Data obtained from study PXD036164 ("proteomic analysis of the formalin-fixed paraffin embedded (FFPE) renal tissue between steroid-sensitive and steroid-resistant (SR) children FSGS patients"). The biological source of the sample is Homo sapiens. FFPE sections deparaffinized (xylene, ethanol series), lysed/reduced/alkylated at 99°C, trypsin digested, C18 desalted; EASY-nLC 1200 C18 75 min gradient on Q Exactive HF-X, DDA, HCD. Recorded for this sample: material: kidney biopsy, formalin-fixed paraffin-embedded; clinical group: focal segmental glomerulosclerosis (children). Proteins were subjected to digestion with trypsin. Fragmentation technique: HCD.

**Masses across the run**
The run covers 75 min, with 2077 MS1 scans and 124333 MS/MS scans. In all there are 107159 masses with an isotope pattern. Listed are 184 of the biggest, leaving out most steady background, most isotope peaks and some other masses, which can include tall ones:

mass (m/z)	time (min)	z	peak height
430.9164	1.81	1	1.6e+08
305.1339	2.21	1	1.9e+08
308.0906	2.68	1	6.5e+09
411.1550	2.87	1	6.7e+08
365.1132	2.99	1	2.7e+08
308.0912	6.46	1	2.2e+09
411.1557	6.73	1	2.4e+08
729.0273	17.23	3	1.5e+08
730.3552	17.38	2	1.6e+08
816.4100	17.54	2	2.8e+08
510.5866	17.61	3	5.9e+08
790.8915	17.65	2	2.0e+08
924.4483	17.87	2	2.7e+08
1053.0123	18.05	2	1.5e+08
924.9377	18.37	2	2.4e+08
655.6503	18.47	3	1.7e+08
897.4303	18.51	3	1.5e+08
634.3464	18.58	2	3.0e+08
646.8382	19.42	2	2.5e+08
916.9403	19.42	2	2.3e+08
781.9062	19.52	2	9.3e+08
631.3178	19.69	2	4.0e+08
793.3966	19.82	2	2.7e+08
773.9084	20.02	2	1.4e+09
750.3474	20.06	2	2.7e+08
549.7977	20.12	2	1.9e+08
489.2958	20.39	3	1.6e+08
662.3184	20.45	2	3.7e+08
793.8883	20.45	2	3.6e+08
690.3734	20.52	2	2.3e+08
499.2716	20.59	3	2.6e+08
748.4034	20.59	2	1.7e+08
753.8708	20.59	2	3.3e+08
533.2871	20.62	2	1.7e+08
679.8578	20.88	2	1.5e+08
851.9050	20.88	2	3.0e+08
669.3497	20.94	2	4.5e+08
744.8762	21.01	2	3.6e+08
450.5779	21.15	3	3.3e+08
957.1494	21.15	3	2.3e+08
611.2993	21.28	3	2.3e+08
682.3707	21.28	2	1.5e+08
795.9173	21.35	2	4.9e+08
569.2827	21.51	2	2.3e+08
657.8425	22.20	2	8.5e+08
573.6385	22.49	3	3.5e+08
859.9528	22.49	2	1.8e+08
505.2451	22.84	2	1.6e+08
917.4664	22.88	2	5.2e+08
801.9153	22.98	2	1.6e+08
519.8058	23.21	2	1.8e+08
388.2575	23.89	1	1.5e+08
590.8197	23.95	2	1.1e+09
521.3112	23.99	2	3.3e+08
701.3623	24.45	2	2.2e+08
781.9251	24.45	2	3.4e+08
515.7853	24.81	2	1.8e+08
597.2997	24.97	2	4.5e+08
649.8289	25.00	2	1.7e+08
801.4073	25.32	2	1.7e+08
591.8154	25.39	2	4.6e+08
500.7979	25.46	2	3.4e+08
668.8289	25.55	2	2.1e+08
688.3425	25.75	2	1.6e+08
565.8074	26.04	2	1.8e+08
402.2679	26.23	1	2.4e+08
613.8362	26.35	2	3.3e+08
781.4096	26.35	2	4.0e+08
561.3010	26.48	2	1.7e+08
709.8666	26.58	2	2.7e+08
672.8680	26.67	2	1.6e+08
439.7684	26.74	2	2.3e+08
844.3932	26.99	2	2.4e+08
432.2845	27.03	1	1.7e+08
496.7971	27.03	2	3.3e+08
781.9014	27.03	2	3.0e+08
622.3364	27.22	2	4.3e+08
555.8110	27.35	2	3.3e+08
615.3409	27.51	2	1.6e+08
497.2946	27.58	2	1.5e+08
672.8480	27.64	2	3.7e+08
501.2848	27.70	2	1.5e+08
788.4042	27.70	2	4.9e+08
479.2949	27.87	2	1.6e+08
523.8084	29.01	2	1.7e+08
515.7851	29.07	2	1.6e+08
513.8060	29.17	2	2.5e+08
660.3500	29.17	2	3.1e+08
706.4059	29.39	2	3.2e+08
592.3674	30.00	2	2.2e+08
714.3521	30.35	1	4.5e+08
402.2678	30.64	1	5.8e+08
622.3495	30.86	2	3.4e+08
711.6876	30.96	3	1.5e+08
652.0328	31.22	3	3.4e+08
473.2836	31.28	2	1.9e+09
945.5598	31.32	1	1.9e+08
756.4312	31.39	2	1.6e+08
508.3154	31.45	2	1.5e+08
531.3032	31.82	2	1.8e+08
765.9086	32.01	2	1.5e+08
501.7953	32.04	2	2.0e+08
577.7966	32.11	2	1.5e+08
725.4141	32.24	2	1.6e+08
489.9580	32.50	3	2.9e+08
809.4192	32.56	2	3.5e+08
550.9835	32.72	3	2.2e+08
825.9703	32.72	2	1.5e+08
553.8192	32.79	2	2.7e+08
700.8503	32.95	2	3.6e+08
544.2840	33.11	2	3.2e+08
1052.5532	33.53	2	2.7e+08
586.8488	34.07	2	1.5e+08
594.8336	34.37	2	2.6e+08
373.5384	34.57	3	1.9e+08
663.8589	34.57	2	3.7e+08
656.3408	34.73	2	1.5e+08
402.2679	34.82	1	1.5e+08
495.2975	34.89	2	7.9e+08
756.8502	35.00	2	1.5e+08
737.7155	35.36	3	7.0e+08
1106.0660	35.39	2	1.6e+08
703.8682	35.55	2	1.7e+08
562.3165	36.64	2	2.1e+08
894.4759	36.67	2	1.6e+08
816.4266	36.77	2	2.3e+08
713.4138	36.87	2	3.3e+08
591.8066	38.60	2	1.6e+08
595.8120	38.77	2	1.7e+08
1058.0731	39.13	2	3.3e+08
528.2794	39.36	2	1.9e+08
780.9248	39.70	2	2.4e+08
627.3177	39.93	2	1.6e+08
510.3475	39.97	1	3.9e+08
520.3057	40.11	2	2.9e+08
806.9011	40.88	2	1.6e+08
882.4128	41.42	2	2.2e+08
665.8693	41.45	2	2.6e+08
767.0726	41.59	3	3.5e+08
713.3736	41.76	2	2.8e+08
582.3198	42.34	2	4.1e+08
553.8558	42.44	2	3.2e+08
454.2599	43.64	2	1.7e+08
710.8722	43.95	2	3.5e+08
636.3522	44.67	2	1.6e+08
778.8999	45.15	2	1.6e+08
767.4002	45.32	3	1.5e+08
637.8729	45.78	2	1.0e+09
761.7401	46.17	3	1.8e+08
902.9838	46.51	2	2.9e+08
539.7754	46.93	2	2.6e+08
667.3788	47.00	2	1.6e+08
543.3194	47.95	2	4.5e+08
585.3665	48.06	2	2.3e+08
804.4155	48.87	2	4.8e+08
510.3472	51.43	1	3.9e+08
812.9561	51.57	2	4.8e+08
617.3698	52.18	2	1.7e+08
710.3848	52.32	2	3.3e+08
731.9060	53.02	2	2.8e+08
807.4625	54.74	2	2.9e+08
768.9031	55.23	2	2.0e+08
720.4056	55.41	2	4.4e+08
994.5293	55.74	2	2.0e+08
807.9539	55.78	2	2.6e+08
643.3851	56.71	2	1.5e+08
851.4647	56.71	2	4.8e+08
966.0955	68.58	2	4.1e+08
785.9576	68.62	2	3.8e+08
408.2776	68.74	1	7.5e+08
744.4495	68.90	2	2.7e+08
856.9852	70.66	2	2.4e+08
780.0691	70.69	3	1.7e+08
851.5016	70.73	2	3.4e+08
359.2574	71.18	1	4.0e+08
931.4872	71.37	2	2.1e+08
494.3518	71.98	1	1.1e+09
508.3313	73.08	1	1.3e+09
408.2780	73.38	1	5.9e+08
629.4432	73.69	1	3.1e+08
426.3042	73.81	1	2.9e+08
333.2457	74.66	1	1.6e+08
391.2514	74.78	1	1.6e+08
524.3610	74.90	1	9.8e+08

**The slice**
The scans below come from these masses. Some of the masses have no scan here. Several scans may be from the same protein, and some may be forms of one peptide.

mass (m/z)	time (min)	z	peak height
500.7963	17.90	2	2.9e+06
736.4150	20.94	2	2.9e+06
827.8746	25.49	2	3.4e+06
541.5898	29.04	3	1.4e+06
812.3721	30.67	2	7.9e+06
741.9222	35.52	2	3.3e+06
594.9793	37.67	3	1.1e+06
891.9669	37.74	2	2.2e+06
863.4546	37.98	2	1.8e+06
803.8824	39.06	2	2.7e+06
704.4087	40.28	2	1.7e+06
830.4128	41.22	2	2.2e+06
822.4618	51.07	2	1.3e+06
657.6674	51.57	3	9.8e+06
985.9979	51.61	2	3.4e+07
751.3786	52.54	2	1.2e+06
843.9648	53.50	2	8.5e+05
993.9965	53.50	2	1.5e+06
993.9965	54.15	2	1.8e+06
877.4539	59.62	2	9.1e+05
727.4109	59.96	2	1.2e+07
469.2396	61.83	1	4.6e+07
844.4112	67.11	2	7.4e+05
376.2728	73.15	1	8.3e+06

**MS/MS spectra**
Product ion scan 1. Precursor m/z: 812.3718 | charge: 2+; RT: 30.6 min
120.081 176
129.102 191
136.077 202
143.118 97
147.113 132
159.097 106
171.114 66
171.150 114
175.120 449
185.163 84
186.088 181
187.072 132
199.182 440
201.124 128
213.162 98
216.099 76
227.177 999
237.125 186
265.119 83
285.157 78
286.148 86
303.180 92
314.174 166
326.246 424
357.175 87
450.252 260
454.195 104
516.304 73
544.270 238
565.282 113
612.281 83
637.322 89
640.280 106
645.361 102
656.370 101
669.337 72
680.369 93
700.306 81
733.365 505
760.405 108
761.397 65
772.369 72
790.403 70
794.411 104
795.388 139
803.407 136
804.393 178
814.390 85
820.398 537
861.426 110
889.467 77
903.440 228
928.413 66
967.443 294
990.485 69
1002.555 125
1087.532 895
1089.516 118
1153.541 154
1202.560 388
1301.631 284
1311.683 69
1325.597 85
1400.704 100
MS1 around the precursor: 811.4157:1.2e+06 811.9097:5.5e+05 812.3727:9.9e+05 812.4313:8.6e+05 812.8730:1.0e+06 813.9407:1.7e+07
Rank 1: GQ(deam)LGNWM(ox)SPADFQR
Probability: 95%
From: Phosphoenolpyruvate carboxykinase [GTP], mitochondrial (PCK2, Q16822)
Peak annotations: y7 at 820.398 | y6 at 733.365 | y1 at 175.120 | y8 at 967.443 | y3 at 450.252 | y8-CH4SO at 903.440 | F immonium at 120.081 | b2 at 187.072 | y9-CH4SO at 1089.516 | y4 at 565.282 | b6-NH3 at 640.280 | b5-NH3 at 454.195 | y2 at 303.180 | b4 at 357.175 | y2-NH3 at 286.148 | internal LGN at 285.157

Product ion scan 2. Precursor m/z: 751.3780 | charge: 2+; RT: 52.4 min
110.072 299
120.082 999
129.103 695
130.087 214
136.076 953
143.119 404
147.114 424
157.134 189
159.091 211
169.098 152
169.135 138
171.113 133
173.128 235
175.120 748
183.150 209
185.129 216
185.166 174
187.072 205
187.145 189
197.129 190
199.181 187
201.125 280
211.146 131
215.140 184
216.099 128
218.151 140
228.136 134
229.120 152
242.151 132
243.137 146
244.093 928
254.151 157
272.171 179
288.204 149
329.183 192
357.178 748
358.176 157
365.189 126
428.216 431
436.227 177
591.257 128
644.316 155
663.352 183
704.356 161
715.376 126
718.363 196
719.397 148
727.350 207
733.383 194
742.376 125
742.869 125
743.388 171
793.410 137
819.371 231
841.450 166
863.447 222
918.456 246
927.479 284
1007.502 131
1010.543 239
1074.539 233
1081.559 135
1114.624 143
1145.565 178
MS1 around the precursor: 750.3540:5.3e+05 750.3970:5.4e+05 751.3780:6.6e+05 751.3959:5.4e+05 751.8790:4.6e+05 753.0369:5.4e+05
Rank 1: (fo)-SAGLAFSLYQAM(ox)AK
Probability: 90%
From: Serpin H1 (SERPINH1, P50454)
Peak annotations: F immonium at 120.082 | Y immonium at 136.076 | b3 at 244.093 | b4 at 357.178 | y1-H2O at 129.103 | b5 at 428.216 | y1 at 147.114 | internal GL-CO at 143.119 | y8 at 927.479 | y2-NH3 at 201.125 | y9 at 1074.539 | internal LA at 185.129 | y1-NH3 at 130.087 | y6 at 727.350 | b2 at 187.072 | a4 at 329.183 | internal LA-CO at 157.134 | y6-CH4SO at 663.352 | y10 at 1145.565 | y4 at 436.227 | b7-H2O at 644.316 | y2 at 218.151 | internal GL at 171.113 | internal AGL at 242.151 | a3 at 216.099 | y3 at 365.189 | parent-NH3²⁺ at 742.869 | parent-H2O²⁺ at 742.376

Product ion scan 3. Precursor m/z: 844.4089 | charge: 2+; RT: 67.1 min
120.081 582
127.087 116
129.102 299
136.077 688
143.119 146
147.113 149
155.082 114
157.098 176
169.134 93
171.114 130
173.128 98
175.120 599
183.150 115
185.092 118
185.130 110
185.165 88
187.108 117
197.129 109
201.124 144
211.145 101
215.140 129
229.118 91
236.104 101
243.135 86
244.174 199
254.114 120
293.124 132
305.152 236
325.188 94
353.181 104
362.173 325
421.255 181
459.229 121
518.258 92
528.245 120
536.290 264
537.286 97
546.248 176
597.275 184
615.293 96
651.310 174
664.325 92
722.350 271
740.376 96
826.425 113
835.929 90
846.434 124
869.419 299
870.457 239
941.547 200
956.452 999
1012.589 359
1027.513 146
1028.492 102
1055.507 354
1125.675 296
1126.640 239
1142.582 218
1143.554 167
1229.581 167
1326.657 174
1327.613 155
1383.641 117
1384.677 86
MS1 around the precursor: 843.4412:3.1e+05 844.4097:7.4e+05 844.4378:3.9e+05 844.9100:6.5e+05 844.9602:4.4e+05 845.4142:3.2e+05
Rank 1: (fo)-LYGPSSVSFADDFVR
Probability: 90%
From: Serpin H1 (SERPINH1, P50454)
Peak annotations: y8 at 956.452 | Y immonium at 136.077 | y1 at 175.120 | F immonium at 120.081 | y9 at 1055.507 | b3 at 362.173 | y7 at 869.419 | y6 at 722.350 | y4 at 536.290 | b2 at 305.152 | y3 at 421.255 | internal PS-CO at 157.098 | b5 at 546.248 | y12 at 1326.657 | y5 at 651.310 | y11 at 1229.581 | b4 at 459.229 | b5-H2O at 528.245 | internal PS at 185.092 | y13 at 1383.641 | internal SV at 187.108 | internal GP-CO at 127.087 | internal GP at 155.082 | y11²⁺ at 615.293

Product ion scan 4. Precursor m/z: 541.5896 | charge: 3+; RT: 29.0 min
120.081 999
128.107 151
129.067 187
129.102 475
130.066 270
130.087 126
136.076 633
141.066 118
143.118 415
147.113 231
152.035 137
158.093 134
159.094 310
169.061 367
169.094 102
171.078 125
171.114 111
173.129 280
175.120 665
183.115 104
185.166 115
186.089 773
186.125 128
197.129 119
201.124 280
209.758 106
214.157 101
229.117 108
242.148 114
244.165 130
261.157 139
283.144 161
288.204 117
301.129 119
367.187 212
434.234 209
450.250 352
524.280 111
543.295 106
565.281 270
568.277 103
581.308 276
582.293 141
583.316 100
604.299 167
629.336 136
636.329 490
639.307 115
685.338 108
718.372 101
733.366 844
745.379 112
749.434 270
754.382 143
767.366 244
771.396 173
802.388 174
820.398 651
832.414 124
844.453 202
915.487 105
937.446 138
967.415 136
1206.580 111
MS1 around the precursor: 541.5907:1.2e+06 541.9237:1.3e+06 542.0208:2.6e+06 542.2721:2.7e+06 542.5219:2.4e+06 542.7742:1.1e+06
Relative to scan 1, the neutral mass is about 0.98 Da lighter. Recurring here: scan 1's y1, y3, y4, y6 and y7. Shifted by that mass: that scan's b2 to 186.089.
Rank 1: GQLGNWM(ox)SPADFQR
Probability: 99%
From: Phosphoenolpyruvate carboxykinase [GTP], mitochondrial (PCK2, Q16822)
Peak annotations: F immonium at 120.081 | y6 at 733.366 | b2 at 186.089 | y1 at 175.120 | y7 at 820.398 | internal LG-CO at 143.118 | b2-NH3 at 169.061 | y3 at 450.250 | W immonium at 159.094 | y4 at 565.281 | y6²⁺ at 367.187 | y7-H2O at 802.388 | y4²⁺ at 283.144 | a2 at 158.093 | internal NW at 301.129 | internal LG at 171.114

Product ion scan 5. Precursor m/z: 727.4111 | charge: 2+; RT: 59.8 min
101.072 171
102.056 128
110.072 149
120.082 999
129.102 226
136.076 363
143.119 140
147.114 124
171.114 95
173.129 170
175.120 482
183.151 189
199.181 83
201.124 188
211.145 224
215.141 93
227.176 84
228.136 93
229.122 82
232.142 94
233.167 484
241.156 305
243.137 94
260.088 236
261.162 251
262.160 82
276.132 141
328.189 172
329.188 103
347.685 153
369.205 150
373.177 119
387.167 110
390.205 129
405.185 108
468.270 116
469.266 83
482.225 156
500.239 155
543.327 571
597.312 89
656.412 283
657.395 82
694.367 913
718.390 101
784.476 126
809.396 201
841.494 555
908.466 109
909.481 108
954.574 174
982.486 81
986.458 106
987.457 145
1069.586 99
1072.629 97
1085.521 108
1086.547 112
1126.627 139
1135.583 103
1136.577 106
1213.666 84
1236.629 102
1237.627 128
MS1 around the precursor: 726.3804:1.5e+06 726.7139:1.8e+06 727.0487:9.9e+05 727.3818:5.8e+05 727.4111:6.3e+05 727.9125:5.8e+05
Rank 1: (fo)-VLSGDLGQLPTGIR
Probability: 85%
Other contenders: anything else (15%)
From: Phosphoenolpyruvate carboxykinase [GTP], mitochondrial (PCK2, Q16822)
Peak annotations: y5 at 543.327 | y8 at 841.494 | y1 at 175.120 | b2 at 241.156 | y6 at 656.412 | internal SGD at 260.088 | y9 at 954.574 | b3 at 328.189 | Q immonium at 101.072 | b5-H2O at 482.225 | b5 at 500.239 | y11 at 1126.627 | y7 at 784.476 | internal LSGD at 373.177 | y12 at 1213.666

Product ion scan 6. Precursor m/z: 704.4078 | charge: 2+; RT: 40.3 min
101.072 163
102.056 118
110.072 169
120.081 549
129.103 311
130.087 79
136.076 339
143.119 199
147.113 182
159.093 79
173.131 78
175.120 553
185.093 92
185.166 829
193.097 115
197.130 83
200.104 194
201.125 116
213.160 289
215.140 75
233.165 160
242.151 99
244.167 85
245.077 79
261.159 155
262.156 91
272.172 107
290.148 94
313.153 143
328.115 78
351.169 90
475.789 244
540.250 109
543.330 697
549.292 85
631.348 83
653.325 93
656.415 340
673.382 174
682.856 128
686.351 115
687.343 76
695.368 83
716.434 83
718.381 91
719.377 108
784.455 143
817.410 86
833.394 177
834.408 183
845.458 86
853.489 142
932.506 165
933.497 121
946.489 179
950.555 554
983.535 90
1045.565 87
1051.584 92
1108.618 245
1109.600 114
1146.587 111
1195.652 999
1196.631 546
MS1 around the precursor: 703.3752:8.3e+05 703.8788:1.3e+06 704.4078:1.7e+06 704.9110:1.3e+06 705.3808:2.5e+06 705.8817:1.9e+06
Compared with scan 5, the neutral mass is about 46.01 Da lighter. Shared peaks include scan 5's y1, y5 and y6.
Rank 1: VLSGD(-h2o)LGQLPTGIR
Probability: 85%
Other contenders: anything else (15%)
From: Phosphoenolpyruvate carboxykinase [GTP], mitochondrial (PCK2, Q16822)
Peak annotations: y12 at 1195.652 | a2 at 185.166 | y5 at 543.330 | y1 at 175.120 | y6 at 656.415 | b2 at 213.160 | y11 at 1108.618 | Q immonium at 101.072 | y7 at 784.455 | y10 at 1051.584 | b11-H2O at 1045.565

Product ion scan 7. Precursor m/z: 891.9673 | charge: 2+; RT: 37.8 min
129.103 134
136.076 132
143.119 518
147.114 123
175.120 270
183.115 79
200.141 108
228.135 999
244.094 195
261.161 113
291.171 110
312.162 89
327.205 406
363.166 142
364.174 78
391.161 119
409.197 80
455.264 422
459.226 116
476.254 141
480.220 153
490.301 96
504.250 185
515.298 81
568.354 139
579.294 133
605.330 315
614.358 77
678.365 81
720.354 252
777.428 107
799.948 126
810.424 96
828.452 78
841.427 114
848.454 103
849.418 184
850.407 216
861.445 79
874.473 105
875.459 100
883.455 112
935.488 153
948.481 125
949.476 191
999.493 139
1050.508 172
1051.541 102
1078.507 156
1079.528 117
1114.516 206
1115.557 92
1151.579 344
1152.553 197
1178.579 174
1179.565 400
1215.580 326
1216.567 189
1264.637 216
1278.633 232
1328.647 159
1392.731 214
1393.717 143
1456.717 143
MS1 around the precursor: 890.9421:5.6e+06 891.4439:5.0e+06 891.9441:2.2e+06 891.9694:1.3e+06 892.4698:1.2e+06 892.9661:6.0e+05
Rank 1: (cam)-IGVQLTDSAYVVASM(ox)R
Probability: 75%
Other contenders: anything else (25%)
From: Phosphoenolpyruvate carboxykinase [GTP], mitochondrial (PCK2, Q16822), if the peptide is right
Peak annotations: b2 at 228.135 | a1 at 143.119 | b4 at 455.264 | b3 at 327.205 | y11-CH4SO at 1151.579 | y11 at 1215.580 | y1 at 175.120 | y13-NH3²⁺ at 720.354 | y10 at 1114.516 | y12 at 1328.647 | y4 at 480.220 | y13 at 1456.717 | y9 at 999.493 | b5 at 568.354 | y5 at 579.294 | Y immonium at 136.076 | y7 at 841.427 | parent-NH3²⁺ at 883.455 | a2 at 200.141 | y7-CH4SO at 777.428 | y6 at 678.365 | y5-CH4SO at 515.298

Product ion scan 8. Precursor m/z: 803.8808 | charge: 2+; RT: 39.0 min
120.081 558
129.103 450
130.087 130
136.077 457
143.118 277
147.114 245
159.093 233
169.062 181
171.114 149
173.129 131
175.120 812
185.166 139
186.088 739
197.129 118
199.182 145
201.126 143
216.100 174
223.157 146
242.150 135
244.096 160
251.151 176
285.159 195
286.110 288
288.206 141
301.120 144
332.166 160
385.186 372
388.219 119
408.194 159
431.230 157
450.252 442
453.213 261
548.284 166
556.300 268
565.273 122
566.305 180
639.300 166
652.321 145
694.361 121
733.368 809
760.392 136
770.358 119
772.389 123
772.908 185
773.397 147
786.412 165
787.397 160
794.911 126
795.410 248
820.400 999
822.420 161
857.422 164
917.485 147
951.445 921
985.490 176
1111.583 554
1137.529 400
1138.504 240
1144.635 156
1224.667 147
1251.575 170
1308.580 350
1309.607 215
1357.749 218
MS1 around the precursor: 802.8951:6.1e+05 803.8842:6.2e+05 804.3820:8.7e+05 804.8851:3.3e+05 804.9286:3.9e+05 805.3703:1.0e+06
Compared with scan 4, this peptide measures about 16.00 Da lighter. The peaks in common include scan 4's b2, y1, y3, y4, y6 and y7.
Rank 1: GQLGNWMSPADFQR
Probability: 99%
From: Phosphoenolpyruvate carboxykinase [GTP], mitochondrial (PCK2, Q16822)
Peak annotations: y7 at 820.400 | y8 at 951.445 | y1 at 175.120 | y6 at 733.368 | b2 at 186.088 | F immonium at 120.081 | y3 at 450.252 | y9 at 1137.529 | y11 at 1308.580 | internal LG-CO at 143.118 | b5-NH3 at 453.213 | W immonium at 159.093 | internal LGN at 285.159 | b2-NH3 at 169.062 | y10 at 1251.575 | b6-NH3 at 639.300 | internal LG at 171.114 | internal QL at 242.150 | y4 at 565.273

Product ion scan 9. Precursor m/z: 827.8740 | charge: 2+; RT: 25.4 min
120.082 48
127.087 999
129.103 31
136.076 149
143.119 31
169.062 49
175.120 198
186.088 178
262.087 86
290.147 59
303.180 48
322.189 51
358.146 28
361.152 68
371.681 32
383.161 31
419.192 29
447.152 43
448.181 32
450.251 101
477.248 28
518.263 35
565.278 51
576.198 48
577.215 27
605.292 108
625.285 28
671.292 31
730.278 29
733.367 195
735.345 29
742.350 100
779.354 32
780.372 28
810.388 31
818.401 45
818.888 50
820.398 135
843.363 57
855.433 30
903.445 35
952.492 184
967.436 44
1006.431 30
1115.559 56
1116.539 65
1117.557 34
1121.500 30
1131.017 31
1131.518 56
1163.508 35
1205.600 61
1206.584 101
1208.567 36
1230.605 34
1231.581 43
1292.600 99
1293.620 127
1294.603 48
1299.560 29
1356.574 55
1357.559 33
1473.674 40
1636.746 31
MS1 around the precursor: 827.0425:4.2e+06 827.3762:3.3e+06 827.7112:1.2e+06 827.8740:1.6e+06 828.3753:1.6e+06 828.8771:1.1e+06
Compared with scan 4, this peptide measures about 31.99 Da heavier. Shared peaks include that scan's b2, y1, y3, y4, y6 and y7.
Rank 1: GQLGNW(diox)M(ox)SPADFQR
Probability: 90%
From: Phosphoenolpyruvate carboxykinase [GTP], mitochondrial (PCK2, Q16822)
Peak annotations: y1 at 175.120 | y6 at 733.367 | b2 at 186.088 | y7 at 820.398 | y3 at 450.251 | y11 at 1356.574 | y4 at 565.278 | b2-NH3 at 169.062 | F immonium at 120.082 | y2 at 303.180 | y8 at 967.436 | y10 at 1299.560

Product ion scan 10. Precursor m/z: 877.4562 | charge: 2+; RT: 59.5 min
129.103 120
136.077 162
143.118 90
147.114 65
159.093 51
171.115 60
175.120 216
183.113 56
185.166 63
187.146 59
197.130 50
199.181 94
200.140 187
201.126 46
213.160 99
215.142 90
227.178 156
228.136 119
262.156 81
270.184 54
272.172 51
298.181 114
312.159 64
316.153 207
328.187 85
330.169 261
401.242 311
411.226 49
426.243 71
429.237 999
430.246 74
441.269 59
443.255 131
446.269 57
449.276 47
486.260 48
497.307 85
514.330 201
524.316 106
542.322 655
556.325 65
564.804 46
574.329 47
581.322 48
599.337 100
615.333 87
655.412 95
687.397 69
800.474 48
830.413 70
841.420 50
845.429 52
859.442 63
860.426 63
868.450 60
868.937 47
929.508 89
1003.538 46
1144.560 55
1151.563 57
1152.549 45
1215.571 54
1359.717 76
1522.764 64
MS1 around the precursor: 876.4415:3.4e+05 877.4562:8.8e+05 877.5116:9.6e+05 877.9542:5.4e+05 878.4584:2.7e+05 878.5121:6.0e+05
Rank 1: unassigned

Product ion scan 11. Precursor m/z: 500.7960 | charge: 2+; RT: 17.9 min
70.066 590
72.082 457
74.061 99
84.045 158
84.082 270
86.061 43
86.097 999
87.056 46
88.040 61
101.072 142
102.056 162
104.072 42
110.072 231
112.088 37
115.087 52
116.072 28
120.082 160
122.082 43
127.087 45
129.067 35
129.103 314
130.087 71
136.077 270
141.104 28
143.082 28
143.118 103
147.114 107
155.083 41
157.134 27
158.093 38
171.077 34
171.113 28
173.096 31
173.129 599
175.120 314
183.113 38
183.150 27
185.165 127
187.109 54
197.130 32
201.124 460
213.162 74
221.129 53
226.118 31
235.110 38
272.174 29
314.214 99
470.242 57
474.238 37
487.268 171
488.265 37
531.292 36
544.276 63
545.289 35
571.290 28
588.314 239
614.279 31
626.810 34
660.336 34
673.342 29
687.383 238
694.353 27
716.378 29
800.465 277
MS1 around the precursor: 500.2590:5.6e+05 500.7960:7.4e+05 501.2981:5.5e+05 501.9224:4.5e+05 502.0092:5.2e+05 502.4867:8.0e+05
Rank 1: TVIVTPSQR
Probability: 98%
From: Phosphoenolpyruvate carboxykinase [GTP], mitochondrial (PCK2, Q16822)
Peak annotations: L/I immonium at 86.097 | a2 at 173.129 | P immonium at 70.066 | b2 at 201.124 | V immonium at 72.082 | y1 at 175.120 | y7 at 800.465 | y5 at 588.314 | y6 at 687.383 | y4 at 487.268 | Q-NH3 immonium at 84.045 | Q immonium at 101.072 | internal VI-CO at 185.165 | a1 at 74.061 | internal VI at 213.162 | y4-NH3 at 470.242 | b2-H2O at 183.113 | y1-NH3 at 158.093 | R-NH3 immonium at 112.088 | y5-NH3 at 571.290

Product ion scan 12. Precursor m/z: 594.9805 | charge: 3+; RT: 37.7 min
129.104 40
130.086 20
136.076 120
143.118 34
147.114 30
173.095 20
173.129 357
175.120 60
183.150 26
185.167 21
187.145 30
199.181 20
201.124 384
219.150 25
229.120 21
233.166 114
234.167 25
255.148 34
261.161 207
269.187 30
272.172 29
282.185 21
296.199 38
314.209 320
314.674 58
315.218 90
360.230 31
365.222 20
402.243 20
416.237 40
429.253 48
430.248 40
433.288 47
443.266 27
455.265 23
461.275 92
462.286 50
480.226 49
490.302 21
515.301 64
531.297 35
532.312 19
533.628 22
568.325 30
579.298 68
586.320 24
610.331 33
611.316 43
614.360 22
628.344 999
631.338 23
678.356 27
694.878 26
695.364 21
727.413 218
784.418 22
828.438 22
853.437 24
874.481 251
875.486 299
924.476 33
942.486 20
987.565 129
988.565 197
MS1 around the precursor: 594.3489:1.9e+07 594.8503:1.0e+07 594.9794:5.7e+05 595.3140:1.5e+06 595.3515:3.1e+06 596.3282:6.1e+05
Rank 1: (cam)-IGVQLTDSAYVVASM(ox)R
Probability: 40%
Other contenders: anything else (60%)
From: Phosphoenolpyruvate carboxykinase [GTP], mitochondrial (PCK2, Q16822), if the peptide is right
Peak annotations: Y immonium at 136.076 | y5 at 579.298 | y1 at 175.120 | y4 at 480.226 | a1 at 143.118 | b9-H2O at 924.476 | y6 at 678.356 | b8-H2O at 853.437 | b4 at 455.265 | b7 at 784.418 | y6-CH4SO at 614.360 | b9 at 942.486

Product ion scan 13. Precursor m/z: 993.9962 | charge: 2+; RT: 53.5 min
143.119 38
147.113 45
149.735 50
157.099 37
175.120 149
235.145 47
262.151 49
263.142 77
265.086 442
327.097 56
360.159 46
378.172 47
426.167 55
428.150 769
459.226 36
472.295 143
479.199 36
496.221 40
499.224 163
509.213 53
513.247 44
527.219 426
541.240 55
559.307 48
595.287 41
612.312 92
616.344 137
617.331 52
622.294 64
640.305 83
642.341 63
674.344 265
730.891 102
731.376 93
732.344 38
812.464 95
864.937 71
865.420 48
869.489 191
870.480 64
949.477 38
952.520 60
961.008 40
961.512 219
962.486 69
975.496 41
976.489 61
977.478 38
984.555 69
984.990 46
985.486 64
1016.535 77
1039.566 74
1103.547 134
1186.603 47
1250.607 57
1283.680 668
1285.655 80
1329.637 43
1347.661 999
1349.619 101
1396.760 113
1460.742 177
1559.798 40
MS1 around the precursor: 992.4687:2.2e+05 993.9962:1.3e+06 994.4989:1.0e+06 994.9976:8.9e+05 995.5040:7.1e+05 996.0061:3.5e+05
Rank 1: TM(diox)YVLPFSM(ox)GPVGSPLSR
Probability: 85%
Other contenders: anything else (15%)
From: Phosphoenolpyruvate carboxykinase [GTP], mitochondrial (PCK2, Q16822)
Peak annotations: y13 at 1347.661 | b3 at 428.150 | y13-CH4SO at 1283.680 | b2 at 265.086 | b4 at 527.219 | y13²⁺ at 674.344 | y9 at 869.489 | y14 at 1460.742 | a4 at 499.224 | y1 at 175.120 | y4 at 472.295 | y6 at 616.344 | y11 at 1103.547 | y14-CH4SO at 1396.760 | y14²⁺ at 730.891 | y8 at 812.464 | a5 at 612.312 | b5 at 640.305 | internal YV at 263.142 | y10 at 1016.535 | b5-H2O at 622.294 | parent-NH3²⁺ at 985.486 | y13-CH4SO²⁺ at 642.341 | y10-CH4SO at 952.520 | y12 at 1250.607 | b4-H2O at 509.213 | y2 at 262.151 | internal YV-CO at 235.145 | parent-H2O²⁺ at 984.990 | internal VG at 157.099 | internal PFSM(ox) at 479.199

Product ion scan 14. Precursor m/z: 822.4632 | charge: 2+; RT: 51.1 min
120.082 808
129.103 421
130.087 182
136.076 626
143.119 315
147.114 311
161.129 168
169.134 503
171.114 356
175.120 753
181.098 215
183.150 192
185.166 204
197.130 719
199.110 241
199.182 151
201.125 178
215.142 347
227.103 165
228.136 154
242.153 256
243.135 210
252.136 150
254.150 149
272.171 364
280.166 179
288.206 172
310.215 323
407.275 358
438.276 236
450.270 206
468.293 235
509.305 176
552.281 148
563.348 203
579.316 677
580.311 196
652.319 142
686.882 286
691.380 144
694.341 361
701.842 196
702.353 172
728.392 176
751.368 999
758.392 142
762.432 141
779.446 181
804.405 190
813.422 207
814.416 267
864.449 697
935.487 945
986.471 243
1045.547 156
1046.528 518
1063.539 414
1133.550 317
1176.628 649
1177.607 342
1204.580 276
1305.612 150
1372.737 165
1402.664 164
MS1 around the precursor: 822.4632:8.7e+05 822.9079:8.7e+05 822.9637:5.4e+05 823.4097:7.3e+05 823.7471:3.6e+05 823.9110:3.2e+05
Rank 1: unassigned

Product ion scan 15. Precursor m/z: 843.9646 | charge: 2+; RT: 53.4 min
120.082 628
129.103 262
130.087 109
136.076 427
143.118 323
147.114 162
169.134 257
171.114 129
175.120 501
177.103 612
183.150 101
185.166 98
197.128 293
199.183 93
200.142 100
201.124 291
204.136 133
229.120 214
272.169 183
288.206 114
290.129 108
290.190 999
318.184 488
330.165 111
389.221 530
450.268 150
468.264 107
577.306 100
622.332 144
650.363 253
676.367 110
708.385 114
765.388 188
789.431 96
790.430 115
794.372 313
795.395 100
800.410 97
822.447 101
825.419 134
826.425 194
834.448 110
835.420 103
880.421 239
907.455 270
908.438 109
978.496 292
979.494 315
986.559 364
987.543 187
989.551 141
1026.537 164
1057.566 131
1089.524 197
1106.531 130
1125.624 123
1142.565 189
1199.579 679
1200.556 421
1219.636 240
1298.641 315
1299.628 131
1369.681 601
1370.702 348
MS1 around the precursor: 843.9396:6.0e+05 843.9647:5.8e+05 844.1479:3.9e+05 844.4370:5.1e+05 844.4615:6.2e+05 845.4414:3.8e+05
Rank 1: LGTPVLQALGDGD(cam)FVK
Probability: 55%
Other contenders: anything else (45%)
From: Phosphoenolpyruvate carboxykinase [GTP], mitochondrial (PCK2, Q16822), if the peptide is right
Peak annotations: F immonium at 120.082 | a2 at 143.118 | y9+i at 979.494 | y7 at 794.372 | y9 at 978.496 | y8 at 907.455 | y1-H2O at 129.103 | y11 at 1219.636 | y10-NH3 at 1089.524 | y1 at 147.114 | b5-H2O at 450.268 | y5 at 622.332 | b2 at 171.114 | y13²⁺ at 708.385 | y1-NH3 at 130.087

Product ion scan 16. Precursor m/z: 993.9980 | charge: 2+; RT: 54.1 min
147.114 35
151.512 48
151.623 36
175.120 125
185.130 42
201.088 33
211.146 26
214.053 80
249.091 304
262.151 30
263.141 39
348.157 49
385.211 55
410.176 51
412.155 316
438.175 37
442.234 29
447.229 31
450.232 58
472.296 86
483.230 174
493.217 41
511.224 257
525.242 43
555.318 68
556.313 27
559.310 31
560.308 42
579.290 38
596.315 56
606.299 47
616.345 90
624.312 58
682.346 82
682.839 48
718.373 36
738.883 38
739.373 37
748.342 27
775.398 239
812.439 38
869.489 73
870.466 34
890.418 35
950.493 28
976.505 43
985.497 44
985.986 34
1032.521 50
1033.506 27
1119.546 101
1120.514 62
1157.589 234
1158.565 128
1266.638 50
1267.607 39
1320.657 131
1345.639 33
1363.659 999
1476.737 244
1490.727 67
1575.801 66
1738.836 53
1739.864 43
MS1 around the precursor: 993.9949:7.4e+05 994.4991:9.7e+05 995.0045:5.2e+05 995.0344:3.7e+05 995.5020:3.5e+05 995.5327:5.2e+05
Same precursor as scan 13. A modification may sit on another residue here, which would move the fragments between the two sites. Recurring here: scan 13's y1, y2, y4, y6 and y9.
Rank 1: TM(ox)YVLPFSM(diox)GPVGSPLSR
Probability: 90%
From: Phosphoenolpyruvate carboxykinase [GTP], mitochondrial (PCK2, Q16822)
Peak annotations: y13 at 1363.659 | b3 at 412.155 | b2 at 249.091 | b4 at 511.224 | y14 at 1476.737 | a4 at 483.230 | y1 at 175.120 | y11 at 1119.546 | y6 at 616.345 | y4 at 472.296 | y13²⁺ at 682.346 | y9 at 869.489 | y15 at 1575.801 | b5 at 624.312 | a5 at 596.315 | internal SPLS at 385.211 | internal M(ox)YV at 410.176 | y10 at 1032.521 | y12 at 1266.638 | b3-CH4SO at 348.157 | b5-H2O at 606.299 | b5-CH4SO at 560.308 | b4-H2O at 493.217 | internal YV at 263.141 | y14²⁺ at 738.883 | y13-H2O at 1345.639 | b4-CH4SO at 447.229 | y5 at 559.310 | y2 at 262.151 | internal LP at 211.146

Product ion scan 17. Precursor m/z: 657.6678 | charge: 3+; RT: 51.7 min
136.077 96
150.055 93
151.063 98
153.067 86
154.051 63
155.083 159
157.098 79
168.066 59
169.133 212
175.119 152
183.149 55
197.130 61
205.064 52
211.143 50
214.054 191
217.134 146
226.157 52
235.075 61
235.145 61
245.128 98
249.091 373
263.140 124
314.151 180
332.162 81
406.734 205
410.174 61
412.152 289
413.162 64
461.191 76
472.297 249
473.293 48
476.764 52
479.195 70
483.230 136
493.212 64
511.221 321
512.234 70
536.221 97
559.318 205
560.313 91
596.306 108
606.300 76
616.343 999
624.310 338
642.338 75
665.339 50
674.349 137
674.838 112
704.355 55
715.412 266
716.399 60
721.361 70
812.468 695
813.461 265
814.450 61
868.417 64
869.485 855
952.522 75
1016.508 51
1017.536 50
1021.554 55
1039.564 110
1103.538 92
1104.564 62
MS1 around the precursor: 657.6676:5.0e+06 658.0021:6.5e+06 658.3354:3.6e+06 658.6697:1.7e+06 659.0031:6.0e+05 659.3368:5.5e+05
Relative to scan 13, the neutral mass is about 16.00 Da lighter. Recurring here: scan 13's y1, y4, y6, y8, y9, y11 and y13²⁺. Shifted by that mass: that scan's b2 to 249.091, b3 to 412.152, b4 to 511.221, b5 to 624.310.
Rank 1: TM(ox)YVLPFSM(ox)GPVGSPLSR
Probability: 99%
From: Phosphoenolpyruvate carboxykinase [GTP], mitochondrial (PCK2, Q16822)
Peak annotations: y6 at 616.343 | y9 at 869.485 | y8 at 812.468 | b2 at 249.091 | b5 at 624.310 | b4 at 511.221 | b3 at 412.152 | y7 at 715.412 | y4 at 472.297 | internal PV-CO at 169.133 | y5 at 559.318 | y8²⁺ at 406.734 | internal PFS-H2O at 314.151 | internal GP at 155.083 | y1 at 175.119 | y13²⁺ at 674.349 | a4 at 483.230 | internal YV at 263.140 | y2-NH3 at 245.128 | internal PFSM(ox)G at 536.221 | Y immonium at 136.077 | y11 at 1103.538 | internal PFS at 332.162 | internal VG at 157.098 | b5-H2O at 606.300 | y13-CH4SO²⁺ at 642.338 | y10-CH4SO at 952.522 | b6 at 721.361 | internal PFSM(ox) at 479.195 | b7 at 868.417 | b4-H2O at 493.212 | internal PV at 197.130 | internal SM(ox) at 235.075 | internal M(ox)YV at 410.174 | internal YV-CO at 235.145 | internal LP-CO at 183.149 | internal M(ox)G at 205.064 | y10 at 1016.508 | internal LP at 211.143 | y13-H2O²⁺ at 665.339

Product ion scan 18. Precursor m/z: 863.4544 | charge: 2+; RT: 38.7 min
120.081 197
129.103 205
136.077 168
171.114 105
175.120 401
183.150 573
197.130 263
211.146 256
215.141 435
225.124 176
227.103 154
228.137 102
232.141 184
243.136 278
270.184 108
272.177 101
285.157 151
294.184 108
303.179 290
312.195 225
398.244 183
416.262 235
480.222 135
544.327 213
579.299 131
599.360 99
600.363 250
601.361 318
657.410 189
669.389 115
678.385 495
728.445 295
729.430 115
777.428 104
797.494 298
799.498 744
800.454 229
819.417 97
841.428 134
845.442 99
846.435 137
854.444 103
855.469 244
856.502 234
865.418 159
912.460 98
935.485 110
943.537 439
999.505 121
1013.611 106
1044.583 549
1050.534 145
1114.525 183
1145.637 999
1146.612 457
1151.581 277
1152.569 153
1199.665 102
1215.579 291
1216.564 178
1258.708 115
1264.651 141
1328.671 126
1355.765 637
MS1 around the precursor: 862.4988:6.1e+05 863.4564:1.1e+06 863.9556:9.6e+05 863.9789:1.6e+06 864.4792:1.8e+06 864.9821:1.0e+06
Rank 1: IGVQLTDSAYVVASM(ox)R
Probability: 99%
From: Phosphoenolpyruvate carboxykinase [GTP], mitochondrial (PCK2, Q16822)
Peak annotations: y1 at 175.120 | y11 at 1215.579 | y11-CH4SO at 1151.581 | y10 at 1114.525 | b4 at 398.244 | Y immonium at 136.077 | y10-CH4SO at 1050.534 | y4 at 480.222 | y7 at 841.428 | y5 at 579.299 | y12 at 1328.671 | y9 at 999.505 | b3 at 270.184 | b2 at 171.114 | y7-CH4SO at 777.428 | parent-H2O²⁺ at 854.444 | y8 at 912.460
Probably mixed in: ELEPITTSQALQIAGR [z=2] - y2 at 232.141 | b2 at 243.136 | y3 at 303.179 | y4 at 416.262 | y5 at 544.327 | y6 at 657.410 | y7 at 728.445 | y8 at 856.502 | y9 at 943.537 | y10 at 1044.583 | y11 at 1145.637 | y13 at 1355.765

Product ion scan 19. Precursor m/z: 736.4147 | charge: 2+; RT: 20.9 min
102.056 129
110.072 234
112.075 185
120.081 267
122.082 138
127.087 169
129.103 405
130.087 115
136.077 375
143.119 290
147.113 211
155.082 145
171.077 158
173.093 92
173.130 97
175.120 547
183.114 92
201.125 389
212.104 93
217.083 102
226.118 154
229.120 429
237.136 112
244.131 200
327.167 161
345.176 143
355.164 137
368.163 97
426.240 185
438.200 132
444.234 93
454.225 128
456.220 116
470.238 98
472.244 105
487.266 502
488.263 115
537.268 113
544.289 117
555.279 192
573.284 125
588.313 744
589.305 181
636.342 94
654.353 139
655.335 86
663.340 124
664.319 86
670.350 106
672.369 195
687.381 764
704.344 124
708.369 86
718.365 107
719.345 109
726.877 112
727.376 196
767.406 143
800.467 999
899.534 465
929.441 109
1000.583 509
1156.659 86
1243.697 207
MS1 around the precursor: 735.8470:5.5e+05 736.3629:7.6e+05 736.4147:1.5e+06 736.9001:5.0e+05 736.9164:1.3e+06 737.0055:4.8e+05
Against scan 11, the neutral mass is about 471.24 Da heavier. Shared peaks include that scan's y1, y4, y5, y6 and y7.
Rank 1: VESK(fo)TVIVTPSQR
Probability: 90%
From: Phosphoenolpyruvate carboxykinase [GTP], mitochondrial (PCK2, Q16822)
Peak annotations: y7 at 800.467 | y6 at 687.381 | y5 at 588.313 | y1 at 175.120 | y9 at 1000.583 | y4 at 487.266 | y8 at 899.534 | b2 at 229.120 | a2 at 201.125 | y11 at 1243.697 | internal SK(fo) at 244.131 | b5-H2O at 555.279 | internal SK(fo)T-H2O at 327.167 | internal SK(fo)-H2O at 226.118 | internal SK(fo)T at 345.176 | b6-H2O at 654.353 | E immonium at 102.056 | b5 at 573.284 | y6-NH3 at 670.350 | b4 at 472.244 | internal ES at 217.083 | y4-NH3 at 470.238 | b6-NH3 at 655.335

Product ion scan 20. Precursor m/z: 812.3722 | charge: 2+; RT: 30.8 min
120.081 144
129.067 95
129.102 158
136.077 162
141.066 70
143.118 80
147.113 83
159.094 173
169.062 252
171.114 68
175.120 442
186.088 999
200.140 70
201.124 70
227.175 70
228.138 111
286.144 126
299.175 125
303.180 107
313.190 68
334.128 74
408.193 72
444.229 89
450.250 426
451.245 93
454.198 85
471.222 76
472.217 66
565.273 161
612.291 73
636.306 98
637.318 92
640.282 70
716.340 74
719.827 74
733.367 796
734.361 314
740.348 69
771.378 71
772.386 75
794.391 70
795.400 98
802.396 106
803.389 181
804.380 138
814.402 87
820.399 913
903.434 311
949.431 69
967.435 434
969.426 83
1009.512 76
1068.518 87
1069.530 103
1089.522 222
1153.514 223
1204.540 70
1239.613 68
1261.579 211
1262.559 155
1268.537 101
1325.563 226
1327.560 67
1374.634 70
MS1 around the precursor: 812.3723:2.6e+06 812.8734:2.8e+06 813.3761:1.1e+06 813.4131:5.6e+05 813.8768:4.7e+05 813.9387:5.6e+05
Same precursor as scan 1 and at about the same time. A modification may sit on another residue here, which would move the fragments between the two sites. The peaks in common include that scan's y1, y2, y3, y4, y6, y7 and y8.
Rank 1: GQLGN(deam)WM(ox)SPADFQR
Probability: 98%
From: Phosphoenolpyruvate carboxykinase [GTP], mitochondrial (PCK2, Q16822)
Peak annotations: b2 at 186.088 | y7 at 820.399 | y6 at 733.367 | y1 at 175.120 | y8 at 967.435 | y3 at 450.250 | y8-CH4SO at 903.434 | b2-NH3 at 169.062 | y11 at 1325.563 | y9 at 1153.514 | y9-CH4SO at 1089.522 | W immonium at 159.094 | y4 at 565.273 | F immonium at 120.081 | b3 at 299.175 | y2 at 303.180 | y7-H2O at 802.396 | y10 at 1268.537 | b5-NH3 at 454.198 | internal LG-CO at 143.118 | b5 at 471.222 | y6-NH3 at 716.340 | y12²⁺ at 719.827 | b6-NH3 at 640.282 | y10-CH4SO at 1204.540 | y8-H2O at 949.431 | internal LG at 171.114

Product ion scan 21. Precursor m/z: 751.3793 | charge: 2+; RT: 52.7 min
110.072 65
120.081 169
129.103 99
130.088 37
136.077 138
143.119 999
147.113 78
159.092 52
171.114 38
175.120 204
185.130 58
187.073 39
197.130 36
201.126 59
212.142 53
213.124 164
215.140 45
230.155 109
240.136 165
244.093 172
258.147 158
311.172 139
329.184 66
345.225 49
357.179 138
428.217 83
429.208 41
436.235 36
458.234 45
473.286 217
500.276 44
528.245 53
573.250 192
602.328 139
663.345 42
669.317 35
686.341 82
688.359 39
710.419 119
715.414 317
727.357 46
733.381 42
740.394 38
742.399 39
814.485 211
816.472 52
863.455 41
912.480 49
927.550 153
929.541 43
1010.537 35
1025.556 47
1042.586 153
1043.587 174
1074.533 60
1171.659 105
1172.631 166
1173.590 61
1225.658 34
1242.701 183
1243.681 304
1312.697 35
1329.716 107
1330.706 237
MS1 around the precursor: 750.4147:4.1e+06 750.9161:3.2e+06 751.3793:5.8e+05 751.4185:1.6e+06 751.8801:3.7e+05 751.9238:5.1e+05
Rank 1: (fo)-SAGLAFSLYQAM(ox)AK
Probability: 40%
Other contenders: anything else (60%)
From: Serpin H1 (SERPINH1, P50454), if the peptide is right
Peak annotations: b3 at 244.093 | F immonium at 120.081 | b4 at 357.179 | Y immonium at 136.077 | y1-H2O at 129.103 | b5 at 428.217 | y1 at 147.113 | a4 at 329.184 | y9 at 1074.533 | y2-NH3 at 201.126 | y6 at 727.357 | y6-CH4SO at 663.345 | b2 at 187.073 | y1-NH3 at 130.088 | y9-CH4SO at 1010.537

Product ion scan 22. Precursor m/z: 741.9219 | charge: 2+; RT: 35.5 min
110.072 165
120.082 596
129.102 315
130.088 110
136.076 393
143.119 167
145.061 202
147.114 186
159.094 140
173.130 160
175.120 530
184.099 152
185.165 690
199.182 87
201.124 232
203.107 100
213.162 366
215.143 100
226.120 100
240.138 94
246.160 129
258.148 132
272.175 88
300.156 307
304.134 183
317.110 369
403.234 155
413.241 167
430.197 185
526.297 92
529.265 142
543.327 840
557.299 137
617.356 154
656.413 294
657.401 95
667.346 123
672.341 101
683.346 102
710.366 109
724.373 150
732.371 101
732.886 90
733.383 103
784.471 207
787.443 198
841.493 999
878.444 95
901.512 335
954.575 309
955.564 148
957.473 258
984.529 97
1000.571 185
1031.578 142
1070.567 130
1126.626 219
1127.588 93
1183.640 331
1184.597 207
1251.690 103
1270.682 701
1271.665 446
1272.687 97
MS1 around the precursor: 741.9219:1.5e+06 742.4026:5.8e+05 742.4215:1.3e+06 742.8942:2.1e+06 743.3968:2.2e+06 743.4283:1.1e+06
Against scan 5, the neutral mass is about 29.02 Da heavier. Shared peaks include scan 5's y1, y5, y6, y7, y8 and y9. Moved by the same mass: that scan's b5 to 529.265.
Rank 1: VLSGD(cam)LGQLPTGIR
Probability: 90%
From: Phosphoenolpyruvate carboxykinase [GTP], mitochondrial (PCK2, Q16822)
Peak annotations: y8 at 841.493 | y5 at 543.327 | y12 at 1270.682 | a2 at 185.165 | y1 at 175.120 | internal SGD(cam) at 317.110 | b2 at 213.162 | y11 at 1183.640 | y9 at 954.575 | y6 at 656.413 | y10 at 1126.626 | y7 at 784.471 | internal LSGD(cam) at 430.197 | b5 at 529.265 | internal LSG at 258.148 | y5-NH3 at 526.297

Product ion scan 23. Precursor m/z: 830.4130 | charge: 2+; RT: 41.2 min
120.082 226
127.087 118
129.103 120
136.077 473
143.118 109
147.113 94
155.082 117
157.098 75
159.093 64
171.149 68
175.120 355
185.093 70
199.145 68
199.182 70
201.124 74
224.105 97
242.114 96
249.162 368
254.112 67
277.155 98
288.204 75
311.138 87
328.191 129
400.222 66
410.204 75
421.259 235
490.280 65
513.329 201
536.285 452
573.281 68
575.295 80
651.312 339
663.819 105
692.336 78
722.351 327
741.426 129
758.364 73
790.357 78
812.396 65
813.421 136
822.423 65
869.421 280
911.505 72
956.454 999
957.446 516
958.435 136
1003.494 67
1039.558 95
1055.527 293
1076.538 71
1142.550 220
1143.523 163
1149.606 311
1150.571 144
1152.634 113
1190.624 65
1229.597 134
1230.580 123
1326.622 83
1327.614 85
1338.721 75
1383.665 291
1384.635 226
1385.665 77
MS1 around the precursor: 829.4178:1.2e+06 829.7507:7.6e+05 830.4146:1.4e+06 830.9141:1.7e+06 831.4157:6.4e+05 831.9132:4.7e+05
Compared with scan 3, this peptide measures about 27.99 Da lighter. Shared peaks include that scan's y4, y5, y6, y7, y8, y9, y11 and y13. Moved by the same mass: that scan's b2 to 277.155.
Rank 1: LYGPSSVSFADDFVR
Probability: 99%
From: Serpin H1 (SERPINH1, P50454)
Peak annotations: y8 at 956.454 | Y immonium at 136.077 | y4 at 536.285 | a2 at 249.162 | y1 at 175.120 | y5 at 651.312 | y6 at 722.351 | y9 at 1055.527 | y13 at 1383.665 | y7 at 869.421 | y3 at 421.259 | F immonium at 120.082 | y10 at 1142.550 | y11 at 1229.597 | internal GP-CO at 127.087 | internal GP at 155.082 | y12²⁺ at 663.819 | b2 at 277.155 | internal GPS-H2O at 224.105 | internal GPS at 242.114 | y13²⁺ at 692.336 | internal PS-CO at 157.098 | internal PS at 185.093

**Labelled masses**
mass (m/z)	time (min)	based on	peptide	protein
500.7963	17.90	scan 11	TVIVTPSQR	PCK2
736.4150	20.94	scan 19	VESK(fo)TVIVTPSQR	PCK2
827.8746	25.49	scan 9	GQLGNW(diox)M(ox)SPADFQR	PCK2
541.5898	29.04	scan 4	GQLGNWM(ox)SPADFQR	PCK2
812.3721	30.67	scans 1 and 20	GQLGN(deam)WM(ox)SPADFQR	PCK2
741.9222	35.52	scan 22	VLSGD(cam)LGQLPTGIR	PCK2
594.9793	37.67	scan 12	(cam)-IGVQLTDSAYVVASM(ox)R (only a guess)	PCK2, if the peptide is right
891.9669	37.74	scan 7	(cam)-IGVQLTDSAYVVASM(ox)R (uncertain)	PCK2, if the peptide is right
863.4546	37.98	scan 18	IGVQLTDSAYVVASM(ox)R	PCK2
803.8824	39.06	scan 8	GQLGNWMSPADFQR	PCK2
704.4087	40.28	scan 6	VLSGD(-h2o)LGQLPTGIR	PCK2
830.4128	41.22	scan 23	LYGPSSVSFADDFVR	SERPINH1
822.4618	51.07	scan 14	not assigned	-
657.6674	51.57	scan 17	TM(ox)YVLPFSM(ox)GPVGSPLSR	PCK2
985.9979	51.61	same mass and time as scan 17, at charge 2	TM(ox)YVLPFSM(ox)GPVGSPLSR	PCK2
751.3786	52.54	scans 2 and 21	(fo)-SAGLAFSLYQAM(ox)AK	SERPINH1
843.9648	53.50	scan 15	LGTPVLQALGDGD(cam)FVK (uncertain)	PCK2, if the peptide is right
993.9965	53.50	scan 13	TM(diox)YVLPFSM(ox)GPVGSPLSR	PCK2
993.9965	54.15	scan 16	TM(ox)YVLPFSM(diox)GPVGSPLSR	PCK2
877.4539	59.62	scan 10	not assigned	-
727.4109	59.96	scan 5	(fo)-VLSGDLGQLPTGIR	PCK2
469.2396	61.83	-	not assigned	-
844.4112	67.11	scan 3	(fo)-LYGPSSVSFADDFVR	SERPINH1
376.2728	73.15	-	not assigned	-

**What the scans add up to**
- Scans 1, 4, 5, 6, 8, 9, 11, 13, 16, 17, 18, 19, 20 and 22: 6 peptides of Phosphoenolpyruvate carboxykinase [GTP], mitochondrial (PCK2, Q16822). These scans cover residues 32-45, 105-117, 129-142 and 156-189 of its 640 residues. Scans 7, 12 and 15 may belong here too.
- Scans 2, 3 and 23: 2 peptides of Serpin H1 (SERPINH1, P50454). These scans cover residues 47-60 and 134-148 of its 418 residues. Scan 21 may belong here too.